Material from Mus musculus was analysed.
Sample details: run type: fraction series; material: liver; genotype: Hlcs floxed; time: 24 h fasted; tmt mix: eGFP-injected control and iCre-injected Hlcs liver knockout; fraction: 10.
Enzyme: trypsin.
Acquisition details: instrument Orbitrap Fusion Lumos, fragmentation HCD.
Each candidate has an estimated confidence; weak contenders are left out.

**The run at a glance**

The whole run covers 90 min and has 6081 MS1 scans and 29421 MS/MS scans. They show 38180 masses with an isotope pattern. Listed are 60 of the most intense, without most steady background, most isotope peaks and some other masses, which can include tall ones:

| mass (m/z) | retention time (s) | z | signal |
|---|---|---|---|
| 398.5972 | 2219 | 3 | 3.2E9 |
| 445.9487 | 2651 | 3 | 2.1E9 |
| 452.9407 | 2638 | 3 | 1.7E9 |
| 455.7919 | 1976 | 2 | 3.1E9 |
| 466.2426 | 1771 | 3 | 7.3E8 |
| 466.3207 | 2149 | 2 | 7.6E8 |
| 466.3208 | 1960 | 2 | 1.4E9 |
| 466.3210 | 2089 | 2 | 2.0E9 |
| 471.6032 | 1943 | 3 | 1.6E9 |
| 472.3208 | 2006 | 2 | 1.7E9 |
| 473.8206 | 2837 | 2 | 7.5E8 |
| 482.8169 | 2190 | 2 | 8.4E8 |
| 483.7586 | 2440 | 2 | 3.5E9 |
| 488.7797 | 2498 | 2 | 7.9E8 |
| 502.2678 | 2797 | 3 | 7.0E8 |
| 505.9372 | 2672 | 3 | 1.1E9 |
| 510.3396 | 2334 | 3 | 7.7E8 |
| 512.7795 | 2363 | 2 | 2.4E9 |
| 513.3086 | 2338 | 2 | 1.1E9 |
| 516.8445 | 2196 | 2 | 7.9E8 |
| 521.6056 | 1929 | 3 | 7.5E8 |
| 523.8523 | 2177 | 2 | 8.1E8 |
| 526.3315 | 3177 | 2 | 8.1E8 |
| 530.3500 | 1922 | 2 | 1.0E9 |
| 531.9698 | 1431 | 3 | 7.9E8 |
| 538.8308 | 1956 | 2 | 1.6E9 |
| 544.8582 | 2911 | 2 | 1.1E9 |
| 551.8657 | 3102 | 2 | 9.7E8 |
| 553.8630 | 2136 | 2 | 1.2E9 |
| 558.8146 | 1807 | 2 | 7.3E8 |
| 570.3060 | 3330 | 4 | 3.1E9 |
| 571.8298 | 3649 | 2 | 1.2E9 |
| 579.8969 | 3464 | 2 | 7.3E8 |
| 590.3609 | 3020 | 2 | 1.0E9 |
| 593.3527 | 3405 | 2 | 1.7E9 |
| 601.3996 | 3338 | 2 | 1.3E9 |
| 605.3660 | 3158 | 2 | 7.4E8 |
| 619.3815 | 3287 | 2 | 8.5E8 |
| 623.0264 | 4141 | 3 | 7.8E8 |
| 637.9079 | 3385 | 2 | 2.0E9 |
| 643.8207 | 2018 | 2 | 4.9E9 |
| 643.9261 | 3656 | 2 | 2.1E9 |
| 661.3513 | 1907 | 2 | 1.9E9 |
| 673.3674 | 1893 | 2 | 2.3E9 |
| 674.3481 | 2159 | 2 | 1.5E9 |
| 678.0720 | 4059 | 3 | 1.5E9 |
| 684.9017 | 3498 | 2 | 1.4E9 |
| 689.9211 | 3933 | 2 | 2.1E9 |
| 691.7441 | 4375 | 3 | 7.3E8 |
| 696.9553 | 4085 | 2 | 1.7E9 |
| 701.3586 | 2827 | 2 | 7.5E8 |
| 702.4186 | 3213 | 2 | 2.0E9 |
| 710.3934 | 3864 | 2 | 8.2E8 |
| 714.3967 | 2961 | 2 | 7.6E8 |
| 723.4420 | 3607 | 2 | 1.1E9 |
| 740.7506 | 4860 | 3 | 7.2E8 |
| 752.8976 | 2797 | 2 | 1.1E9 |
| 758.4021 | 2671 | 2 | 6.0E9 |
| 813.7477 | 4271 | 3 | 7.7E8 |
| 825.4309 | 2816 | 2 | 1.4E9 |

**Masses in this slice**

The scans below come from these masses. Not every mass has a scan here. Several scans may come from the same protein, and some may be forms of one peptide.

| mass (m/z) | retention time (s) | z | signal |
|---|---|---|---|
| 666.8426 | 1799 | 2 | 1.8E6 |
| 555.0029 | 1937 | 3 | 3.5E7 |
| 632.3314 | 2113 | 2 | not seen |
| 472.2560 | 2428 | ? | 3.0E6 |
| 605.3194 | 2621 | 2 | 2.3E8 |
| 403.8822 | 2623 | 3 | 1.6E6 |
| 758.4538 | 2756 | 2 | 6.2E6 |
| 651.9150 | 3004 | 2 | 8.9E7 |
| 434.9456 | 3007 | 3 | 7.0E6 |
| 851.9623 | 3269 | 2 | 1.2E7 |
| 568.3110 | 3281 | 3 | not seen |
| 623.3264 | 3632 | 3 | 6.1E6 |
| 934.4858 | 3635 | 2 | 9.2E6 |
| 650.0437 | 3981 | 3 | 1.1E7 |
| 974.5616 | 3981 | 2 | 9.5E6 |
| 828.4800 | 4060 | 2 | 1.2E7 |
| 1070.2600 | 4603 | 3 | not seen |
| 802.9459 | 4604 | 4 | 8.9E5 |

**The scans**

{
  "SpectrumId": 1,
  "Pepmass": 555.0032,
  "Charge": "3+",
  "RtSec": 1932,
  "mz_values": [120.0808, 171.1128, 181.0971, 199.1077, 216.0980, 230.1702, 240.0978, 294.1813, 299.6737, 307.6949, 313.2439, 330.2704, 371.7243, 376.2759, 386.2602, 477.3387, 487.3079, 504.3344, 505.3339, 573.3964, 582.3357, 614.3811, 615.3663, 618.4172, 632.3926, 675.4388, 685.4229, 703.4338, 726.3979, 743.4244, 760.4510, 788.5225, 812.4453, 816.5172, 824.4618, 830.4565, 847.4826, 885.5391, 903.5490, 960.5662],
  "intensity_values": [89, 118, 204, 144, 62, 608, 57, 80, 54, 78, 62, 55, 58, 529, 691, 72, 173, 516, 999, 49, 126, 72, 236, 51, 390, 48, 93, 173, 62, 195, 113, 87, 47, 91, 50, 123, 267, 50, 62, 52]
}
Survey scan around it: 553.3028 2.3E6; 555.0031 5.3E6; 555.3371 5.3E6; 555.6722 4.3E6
Peptide call: FK[TMT6plex]PTLSQQQK[TMT6plex] - confident, 99%
Protein: Inter alpha-trypsin inhibitor, heavy chain 4 (Itih4, A6X935)
Matched peaks: y1 376.2759; y2 504.3344; y3 632.3926; y4 760.4510; y5 847.4826; y6 960.5662; b2 505.3339; b4 703.4338; b5 816.5172; b6 903.5490; y2-NH3 487.3079; y3-H2O 614.3811; y3-NH3 615.3663; y4-NH3 743.4244; y5-NH3 830.4565; b4-H2O 685.4229; b6-H2O 885.5391; a2 477.3387; a4 675.4388; a5 788.5225; int PT-CO 171.1128; int PT-H2O 181.0971; int PT 199.1077; int SQ 216.0980; Imm-F 120.0808; whole tag 230.1702

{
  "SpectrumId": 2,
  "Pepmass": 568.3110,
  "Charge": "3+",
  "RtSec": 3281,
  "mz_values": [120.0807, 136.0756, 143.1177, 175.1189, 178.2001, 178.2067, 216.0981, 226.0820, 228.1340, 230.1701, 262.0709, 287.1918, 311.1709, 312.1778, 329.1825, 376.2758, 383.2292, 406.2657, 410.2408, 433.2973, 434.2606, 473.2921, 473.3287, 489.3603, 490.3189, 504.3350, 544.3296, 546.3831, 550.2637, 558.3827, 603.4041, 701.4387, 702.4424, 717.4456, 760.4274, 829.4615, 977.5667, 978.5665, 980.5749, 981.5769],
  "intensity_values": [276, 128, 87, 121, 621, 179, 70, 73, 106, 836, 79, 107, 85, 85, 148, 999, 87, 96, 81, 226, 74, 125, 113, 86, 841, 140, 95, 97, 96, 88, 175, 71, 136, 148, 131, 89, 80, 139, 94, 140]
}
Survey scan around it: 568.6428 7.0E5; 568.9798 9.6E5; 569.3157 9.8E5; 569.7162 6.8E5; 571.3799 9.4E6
Peptide call: QSLVQATEENLNK[TMT6plex] - confident, 99%
Protein: Inter alpha-trypsin inhibitor, heavy chain 4 (Itih4, A6X935)
Matched peaks: y1 376.2758; y2 490.3189; y3 603.4041; y4 717.4456; b2 216.0981; b3 329.1825; y2-NH3 473.2921; y5-NH3 829.4615; b3-H2O 311.1709; b4-H2O 410.2408; whole tag 230.1701

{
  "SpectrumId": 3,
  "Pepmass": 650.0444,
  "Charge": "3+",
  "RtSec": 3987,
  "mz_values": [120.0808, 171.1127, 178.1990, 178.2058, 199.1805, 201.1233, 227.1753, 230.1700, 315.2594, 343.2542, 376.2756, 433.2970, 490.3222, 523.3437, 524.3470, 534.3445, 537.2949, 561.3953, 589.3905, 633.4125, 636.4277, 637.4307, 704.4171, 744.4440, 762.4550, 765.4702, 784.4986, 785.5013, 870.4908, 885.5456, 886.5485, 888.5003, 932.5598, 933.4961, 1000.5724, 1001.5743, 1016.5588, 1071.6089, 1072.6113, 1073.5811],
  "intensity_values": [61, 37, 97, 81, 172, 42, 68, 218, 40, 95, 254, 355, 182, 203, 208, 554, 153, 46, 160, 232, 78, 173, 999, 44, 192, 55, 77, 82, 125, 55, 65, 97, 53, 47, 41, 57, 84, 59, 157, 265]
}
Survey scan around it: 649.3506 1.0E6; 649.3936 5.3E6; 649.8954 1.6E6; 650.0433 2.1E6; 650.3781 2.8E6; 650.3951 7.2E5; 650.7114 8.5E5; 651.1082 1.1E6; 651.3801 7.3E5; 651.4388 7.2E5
Peptide call: [TMT6plex]-LFVDPSQGLEVTGK[TMT6plex] - confident, 99%
Protein: Inter alpha-trypsin inhibitor, heavy chain 4 (Itih4, A6X935)
Matched peaks: y1 376.2756; y2 433.2970; y3 534.3445; y4 633.4125; y5 762.4550; y7 932.5598; b1 343.2542; b2 490.3222; b3 589.3905; b4 704.4171; b6 888.5003; b7 1016.5588; b8 1073.5811; y5-H2O 744.4440; b6-H2O 870.4908; a1 315.2594; a3 561.3953; int GL 171.1127; int VT 201.1233; Imm-F 120.0808; whole tag 230.1700

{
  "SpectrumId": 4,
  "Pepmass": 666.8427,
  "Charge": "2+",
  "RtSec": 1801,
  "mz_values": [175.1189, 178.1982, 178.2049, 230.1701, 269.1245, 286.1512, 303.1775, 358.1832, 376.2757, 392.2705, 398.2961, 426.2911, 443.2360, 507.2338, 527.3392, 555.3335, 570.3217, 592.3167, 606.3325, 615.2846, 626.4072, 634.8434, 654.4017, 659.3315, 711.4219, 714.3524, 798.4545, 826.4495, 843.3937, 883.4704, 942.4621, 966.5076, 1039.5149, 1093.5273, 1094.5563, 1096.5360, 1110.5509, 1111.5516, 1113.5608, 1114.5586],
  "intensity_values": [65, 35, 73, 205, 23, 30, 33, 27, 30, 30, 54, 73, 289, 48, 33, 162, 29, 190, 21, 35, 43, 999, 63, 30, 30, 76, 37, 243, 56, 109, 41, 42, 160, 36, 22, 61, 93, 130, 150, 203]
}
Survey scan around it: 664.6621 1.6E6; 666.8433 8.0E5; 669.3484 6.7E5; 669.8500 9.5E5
Peptide call: [TMT6plex]-PVEVGDGM[Oxidation]QR - confident, 99%
Protein: Inter alpha-trypsin inhibitor, heavy chain 4 (Itih4, A6X935)
Matched peaks: y1 175.1189; y2 303.1775; y4 507.2338; b2 426.2911; b3 555.3335; b4 654.4017; b5 711.4219; b6 826.4495; b7 883.4704; y2-NH3 286.1512; y4-CH4SO 443.2360; y6-CH4SO 615.2846; y7-CH4SO 714.3524; y8-CH4SO 843.3937; y9-CH4SO 942.4621; b8-CH4SO 966.5076; a2 398.2961; a3 527.3392; a4 626.4072; a6 798.4545; p-CH4SO²⁺ 634.8434; whole tag 230.1701

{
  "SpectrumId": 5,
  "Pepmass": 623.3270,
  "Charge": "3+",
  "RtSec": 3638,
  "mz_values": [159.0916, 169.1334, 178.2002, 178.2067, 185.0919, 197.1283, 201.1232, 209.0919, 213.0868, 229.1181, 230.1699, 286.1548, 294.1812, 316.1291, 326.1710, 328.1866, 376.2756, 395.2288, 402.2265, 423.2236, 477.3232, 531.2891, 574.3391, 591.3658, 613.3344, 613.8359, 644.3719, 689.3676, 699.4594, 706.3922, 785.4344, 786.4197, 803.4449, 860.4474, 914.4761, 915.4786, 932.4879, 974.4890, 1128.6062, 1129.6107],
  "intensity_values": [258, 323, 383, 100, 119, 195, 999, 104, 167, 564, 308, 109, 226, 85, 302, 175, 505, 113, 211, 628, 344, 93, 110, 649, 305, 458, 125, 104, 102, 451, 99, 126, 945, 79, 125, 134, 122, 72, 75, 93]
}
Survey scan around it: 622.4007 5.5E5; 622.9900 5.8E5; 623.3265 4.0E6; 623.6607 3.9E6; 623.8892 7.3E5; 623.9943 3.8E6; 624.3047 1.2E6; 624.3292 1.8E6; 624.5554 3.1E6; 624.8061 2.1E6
Peptide call: DIVWEPPVEPDNTK[TMT6plex] - confident, 99%
Protein: Inter alpha-trypsin inhibitor, heavy chain 4 (Itih4, A6X935)
Matched peaks: y1 376.2756; y2 477.3232; y3 591.3658; y4 706.3922; y5 803.4449; y5²⁺ 402.2265; y6 932.4879; y8 1128.6062; y9²⁺ 613.3344; b2 229.1181; b3 328.1866; y3-NH3 574.3391; y4-NH3 689.3676; y5-H2O 785.4344; y5-NH3 786.4197; y6-H2O 914.4761; a2 201.1232; int PV-CO 169.1334; int PD-CO 185.0919; int PV 197.1283; int PD 213.0868; int VW 286.1548; int PPV 294.1812; int WE 316.1291; int PVE 326.1710; int EPPV 423.2236; Imm-W 159.0916; whole tag 230.1699; y9²⁺ M+1 613.8359; y6-H2O M+1 915.4786; y8 M+1 1129.6107

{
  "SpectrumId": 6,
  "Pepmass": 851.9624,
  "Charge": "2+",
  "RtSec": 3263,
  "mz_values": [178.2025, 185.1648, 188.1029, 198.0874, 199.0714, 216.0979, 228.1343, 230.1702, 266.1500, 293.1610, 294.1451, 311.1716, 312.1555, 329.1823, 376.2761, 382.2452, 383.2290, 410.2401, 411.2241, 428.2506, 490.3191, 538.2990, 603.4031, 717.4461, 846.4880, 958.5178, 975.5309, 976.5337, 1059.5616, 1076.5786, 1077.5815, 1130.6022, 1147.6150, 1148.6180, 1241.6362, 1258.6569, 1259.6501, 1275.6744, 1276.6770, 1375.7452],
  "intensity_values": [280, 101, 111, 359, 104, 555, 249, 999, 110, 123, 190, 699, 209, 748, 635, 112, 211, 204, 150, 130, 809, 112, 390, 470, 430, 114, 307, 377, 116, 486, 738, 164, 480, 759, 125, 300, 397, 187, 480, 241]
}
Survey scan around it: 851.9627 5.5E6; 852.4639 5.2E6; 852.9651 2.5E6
Same neutral mass as scan 2, at another charge and at about the same time. The peaks in common include that scan's b2, b3, y1, y2, y3 and y4.
Peptide call: QSLVQATEENLNK[TMT6plex] - confident, 99%
Protein: Inter alpha-trypsin inhibitor, heavy chain 4 (Itih4, A6X935)
Matched peaks: y1 376.2761; y2 490.3191; y3 603.4031; y4 717.4461; y5 846.4880; y6 975.5309; y7 1076.5786; y8 1147.6150; y9 1275.6744; b2 216.0979; b3 329.1823; b4 428.2506; y7-NH3 1059.5616; y9-NH3 1258.6569; b2-H2O 198.0874; b2-NH3 199.0714; b3-H2O 311.1716; b3-NH3 312.1555; b4-H2O 410.2401; b4-NH3 411.2241; b5-H2O 538.2990; a2 188.1029; int VQ 228.1343; whole tag 230.1702; y6 M+1 976.5337; y9-NH3 M+1 1259.6501

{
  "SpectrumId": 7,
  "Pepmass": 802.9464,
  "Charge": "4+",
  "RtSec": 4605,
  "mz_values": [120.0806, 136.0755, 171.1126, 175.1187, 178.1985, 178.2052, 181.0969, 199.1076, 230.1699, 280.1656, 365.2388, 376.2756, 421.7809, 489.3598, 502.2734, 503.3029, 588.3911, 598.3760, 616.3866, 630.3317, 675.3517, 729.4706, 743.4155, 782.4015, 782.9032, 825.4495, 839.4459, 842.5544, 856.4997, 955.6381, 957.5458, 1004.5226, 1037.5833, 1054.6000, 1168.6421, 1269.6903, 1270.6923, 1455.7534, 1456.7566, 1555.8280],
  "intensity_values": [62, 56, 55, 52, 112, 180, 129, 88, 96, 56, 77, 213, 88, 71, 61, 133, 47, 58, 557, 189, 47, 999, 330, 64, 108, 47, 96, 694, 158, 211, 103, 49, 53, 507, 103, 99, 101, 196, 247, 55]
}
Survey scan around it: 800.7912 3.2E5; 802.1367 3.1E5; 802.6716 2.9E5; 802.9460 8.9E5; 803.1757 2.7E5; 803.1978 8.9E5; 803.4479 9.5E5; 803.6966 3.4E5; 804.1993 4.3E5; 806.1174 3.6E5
Peptide call: [TMT6plex]-SVSLIILLTDGDPTVGETNPTIIQNNVR - confident, 99%
Protein: Inter alpha-trypsin inhibitor, heavy chain 4 (Itih4, A6X935)
Matched peaks: y1 175.1187; y4 502.2734; y5 630.3317; y6 743.4155; y7 856.4997; y8 957.5458; y9 1054.6000; y10 1168.6421; y11 1269.6903; y13 1455.7534; b3 503.3029; b4 616.3866; b5 729.4706; b6 842.5544; b7 955.6381; b4-H2O 598.3760; a4 588.3911; int PT-CO 171.1126; int PT-H2O 181.0969; int PT 199.1076; whole tag 230.1699; y11 M+1 1270.6923; y13 M+1 1456.7566

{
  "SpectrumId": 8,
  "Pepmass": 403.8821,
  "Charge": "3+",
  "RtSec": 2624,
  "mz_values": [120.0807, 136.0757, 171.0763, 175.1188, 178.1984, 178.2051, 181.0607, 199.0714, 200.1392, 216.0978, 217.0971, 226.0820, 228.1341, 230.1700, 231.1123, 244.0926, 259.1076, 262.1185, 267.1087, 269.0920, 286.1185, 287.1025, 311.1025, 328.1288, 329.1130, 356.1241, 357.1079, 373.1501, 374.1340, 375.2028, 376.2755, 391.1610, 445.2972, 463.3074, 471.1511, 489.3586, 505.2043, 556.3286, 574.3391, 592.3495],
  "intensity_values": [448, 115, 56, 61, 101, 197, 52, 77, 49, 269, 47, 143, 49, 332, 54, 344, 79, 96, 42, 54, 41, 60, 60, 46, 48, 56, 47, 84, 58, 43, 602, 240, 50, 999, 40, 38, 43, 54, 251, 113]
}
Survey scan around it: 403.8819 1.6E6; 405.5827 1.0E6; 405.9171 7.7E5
Peptide call: NEFNLESK[TMT6plex] - confident, 99%
Protein: Ras-related protein Rab-11B (Rab11b, P46638) (or a close relative)
Matched peaks: y1 376.2755; y2 463.3074; y3 592.3495; b2 244.0926; b3 391.1610; b4 505.2043; y2-H2O 445.2972; y3-H2O 574.3391; b2-H2O 226.0820; b3-H2O 373.1501; b3-NH3 374.1340; a2 216.0978; int NL-CO 200.1392; int NL 228.1341; int FN 262.1185; int FNL 375.2028; Imm-F 120.0807; whole tag 230.1700

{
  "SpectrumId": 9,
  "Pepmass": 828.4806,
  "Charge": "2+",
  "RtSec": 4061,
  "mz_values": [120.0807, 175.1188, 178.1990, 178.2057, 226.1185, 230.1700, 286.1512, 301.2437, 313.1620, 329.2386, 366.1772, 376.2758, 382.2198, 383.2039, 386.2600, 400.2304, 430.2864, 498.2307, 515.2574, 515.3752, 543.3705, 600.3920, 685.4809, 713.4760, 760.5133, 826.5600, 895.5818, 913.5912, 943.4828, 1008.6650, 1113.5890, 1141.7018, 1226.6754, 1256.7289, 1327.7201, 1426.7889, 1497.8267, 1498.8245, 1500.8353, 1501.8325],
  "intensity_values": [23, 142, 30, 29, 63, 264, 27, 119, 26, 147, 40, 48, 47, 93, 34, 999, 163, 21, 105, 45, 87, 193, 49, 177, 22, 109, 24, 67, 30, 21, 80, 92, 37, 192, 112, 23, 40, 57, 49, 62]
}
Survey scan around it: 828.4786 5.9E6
Peptide call: [TMT6plex]-VTIGLLSLDDPQR - confident, 99%
Protein: Inter alpha-trypsin inhibitor, heavy chain 4 (Itih4, A6X935)
Matched peaks: y1 175.1188; y3 400.2304; y4 515.2574; y8 943.4828; y10 1113.5890; y11 1226.6754; y12 1327.7201; b1 329.2386; b2 430.2864; b3 543.3705; b4 600.3920; b5 713.4760; b6 826.5600; b7 913.5912; b9 1141.7018; b10 1256.7289; y2-NH3 286.1512; y3-H2O 382.2198; y3-NH3 383.2039; y4-NH3 498.2307; b7-H2O 895.5818; b8-H2O 1008.6650; a1 301.2437; a3 515.3752; a5 685.4809; int PQ 226.1185; whole tag 230.1700

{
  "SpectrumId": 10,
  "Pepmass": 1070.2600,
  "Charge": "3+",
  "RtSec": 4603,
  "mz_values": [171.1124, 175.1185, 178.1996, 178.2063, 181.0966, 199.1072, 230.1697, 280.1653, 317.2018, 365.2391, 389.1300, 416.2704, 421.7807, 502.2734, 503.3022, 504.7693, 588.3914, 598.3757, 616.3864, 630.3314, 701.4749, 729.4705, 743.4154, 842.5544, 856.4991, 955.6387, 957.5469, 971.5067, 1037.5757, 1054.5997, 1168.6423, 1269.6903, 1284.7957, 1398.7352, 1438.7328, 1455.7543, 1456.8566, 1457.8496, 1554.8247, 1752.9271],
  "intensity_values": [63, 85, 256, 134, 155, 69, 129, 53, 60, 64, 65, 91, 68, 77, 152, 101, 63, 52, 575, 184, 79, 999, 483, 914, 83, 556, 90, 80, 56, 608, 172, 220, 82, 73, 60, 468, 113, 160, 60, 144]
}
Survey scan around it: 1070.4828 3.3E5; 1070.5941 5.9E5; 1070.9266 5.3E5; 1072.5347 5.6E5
The same neutral mass as scan 7, at another charge and at about the same time. Shared peaks include scan 7's y5, y6, y7, y8, y9, y10, y11 and y13.
Peptide call: [TMT6plex]-SVSLIILLTDGDPTVGETNPTIIQNNVR - confident, 99%
Protein: Inter alpha-trypsin inhibitor, heavy chain 4 (Itih4, A6X935)
Matched peaks: y1 175.1185; y4 502.2734; y5 630.3314; y6 743.4154; y7 856.4991; y8 957.5469; y9 1054.5997; y10 1168.6423; y11 1269.6903; y12 1398.7352; y13 1455.7543; y14 1554.8247; y16 1752.9271; b1 317.2018; b2 416.2704; b3 503.3022; b4 616.3864; b5 729.4705; b6 842.5544; b7 955.6387; b10 1284.7957; b12 1456.8566; y9-NH3 1037.5757; y13-NH3 1438.7328; b4-H2O 598.3757; a4 588.3914; a5 701.4749; int PT-CO 171.1124; int PT-H2O 181.0966; int PT 199.1072; int TDGD 389.1300; whole tag 230.1697; b12 M+1 1457.8496

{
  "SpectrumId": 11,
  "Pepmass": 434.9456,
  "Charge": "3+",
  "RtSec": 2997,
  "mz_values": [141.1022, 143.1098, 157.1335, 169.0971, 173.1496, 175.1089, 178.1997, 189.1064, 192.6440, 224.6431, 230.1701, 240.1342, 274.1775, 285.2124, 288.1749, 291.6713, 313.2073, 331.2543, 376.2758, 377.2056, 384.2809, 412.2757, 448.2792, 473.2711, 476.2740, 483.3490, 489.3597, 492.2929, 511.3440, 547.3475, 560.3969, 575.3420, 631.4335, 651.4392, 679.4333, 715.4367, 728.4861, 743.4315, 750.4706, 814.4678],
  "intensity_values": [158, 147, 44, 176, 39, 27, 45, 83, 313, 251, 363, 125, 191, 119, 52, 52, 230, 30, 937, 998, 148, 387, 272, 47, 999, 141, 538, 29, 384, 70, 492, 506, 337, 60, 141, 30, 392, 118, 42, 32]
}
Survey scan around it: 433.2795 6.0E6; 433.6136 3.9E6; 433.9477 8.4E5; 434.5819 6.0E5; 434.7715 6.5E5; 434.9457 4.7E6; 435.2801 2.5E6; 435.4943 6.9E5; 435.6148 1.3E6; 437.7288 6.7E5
Peptide call: [TMT6plex]-M[Oxidation]VVPAALK[TMT6plex] - confident, 99%
Protein: Large ribosomal subunit protein uL13 (Rpl13a, P19253)
Matched peaks: y1 376.2758; y2 489.3597; y3 560.3969; y4 631.4335; y5 728.4861; b1 377.2056; b2 476.2740; b3 575.3420; b5 743.4315; b6 814.4678; b2-CH4SO 412.2757; b3-CH4SO 511.3440; b5-CH4SO 679.4333; b6-CH4SO 750.4706; a2 448.2792; a3 547.3475; a5 715.4367; int PA-CO 141.1022; int PA 169.0971; int PAA 240.1342; whole tag 230.1701

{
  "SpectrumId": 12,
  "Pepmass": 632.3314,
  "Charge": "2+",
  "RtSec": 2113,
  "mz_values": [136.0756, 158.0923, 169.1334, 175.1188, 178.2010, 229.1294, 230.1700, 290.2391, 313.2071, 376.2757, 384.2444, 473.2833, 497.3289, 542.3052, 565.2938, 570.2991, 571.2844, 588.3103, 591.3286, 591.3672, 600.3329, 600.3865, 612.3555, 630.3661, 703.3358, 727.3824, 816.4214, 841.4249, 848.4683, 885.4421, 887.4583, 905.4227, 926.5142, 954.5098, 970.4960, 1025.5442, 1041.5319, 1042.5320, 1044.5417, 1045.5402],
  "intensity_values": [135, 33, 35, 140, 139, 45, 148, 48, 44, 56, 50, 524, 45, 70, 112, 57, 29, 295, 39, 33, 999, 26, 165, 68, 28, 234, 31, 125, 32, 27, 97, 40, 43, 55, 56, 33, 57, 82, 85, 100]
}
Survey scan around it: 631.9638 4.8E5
Peptide call: [TMT6plex]-M[Oxidation]ALDN[Deamidated]GGLAR - confident, 99%
Protein: Inter alpha-trypsin inhibitor, heavy chain 4 (Itih4, A6X935)
Matched peaks: y1 175.1188; y5 473.2833; y6 588.3103; y7 703.3358; y8 816.4214; y9 887.4583; b7 905.4227; y1-NH3 158.0923; y2-NH3 229.1294; y6-NH3 571.2844; b2-CH4SO 384.2444; b3-CH4SO 497.3289; b4-CH4SO 612.3555; b5-CH4SO 727.3824; b7-CH4SO 841.4249; b8-CH4SO 954.5098; b9-CH4SO 1025.5442; p-CH4SO²⁺ 600.3329; whole tag 230.1700

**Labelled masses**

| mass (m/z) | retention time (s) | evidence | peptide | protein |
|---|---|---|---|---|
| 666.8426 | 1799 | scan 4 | [TMT6plex]-PVEVGDGM[Oxidation]QR | Itih4 |
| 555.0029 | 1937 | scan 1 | FK[TMT6plex]PTLSQQQK[TMT6plex] | Itih4 |
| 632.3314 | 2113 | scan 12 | [TMT6plex]-M[Oxidation]ALDN[Deamidated]GGLAR | Itih4 |
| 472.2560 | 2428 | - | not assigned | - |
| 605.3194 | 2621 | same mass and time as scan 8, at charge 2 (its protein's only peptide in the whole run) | NEFNLESK[TMT6plex] | Rab11b (or a close relative) (rests on one peptide) |
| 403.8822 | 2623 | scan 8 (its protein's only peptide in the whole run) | NEFNLESK[TMT6plex] | Rab11b (or a close relative) (rests on one peptide) |
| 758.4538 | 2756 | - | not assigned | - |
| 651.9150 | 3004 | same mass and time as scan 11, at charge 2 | [TMT6plex]-M[Oxidation]VVPAALK[TMT6plex] | Rpl13a |
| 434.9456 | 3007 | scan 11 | [TMT6plex]-M[Oxidation]VVPAALK[TMT6plex] | Rpl13a |
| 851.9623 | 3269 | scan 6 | QSLVQATEENLNK[TMT6plex] | Itih4 |
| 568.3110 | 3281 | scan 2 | QSLVQATEENLNK[TMT6plex] | Itih4 |
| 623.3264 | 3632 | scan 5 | DIVWEPPVEPDNTK[TMT6plex] | Itih4 |
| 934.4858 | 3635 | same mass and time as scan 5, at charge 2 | DIVWEPPVEPDNTK[TMT6plex] | Itih4 |
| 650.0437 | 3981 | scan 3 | [TMT6plex]-LFVDPSQGLEVTGK[TMT6plex] | Itih4 |
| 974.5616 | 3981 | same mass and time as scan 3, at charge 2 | [TMT6plex]-LFVDPSQGLEVTGK[TMT6plex] | Itih4 |
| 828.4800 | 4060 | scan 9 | [TMT6plex]-VTIGLLSLDDPQR | Itih4 |
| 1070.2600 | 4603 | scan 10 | [TMT6plex]-SVSLIILLTDGDPTVGETNPTIIQNNVR | Itih4 |
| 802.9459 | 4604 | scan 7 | [TMT6plex]-SVSLIILLTDGDPTVGETNPTIIQNNVR | Itih4 |

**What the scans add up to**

- Scans 1, 2, 3, 4, 5, 6, 7, 9, 10 and 12: 8 peptides of Inter alpha-trypsin inhibitor, heavy chain 4 (Itih4, A6X935). These scans cover residues 215-224, 324-336, 376-403, 429-438, 608-617, 773-786, 855-867 and 893-906 of its 942 residues.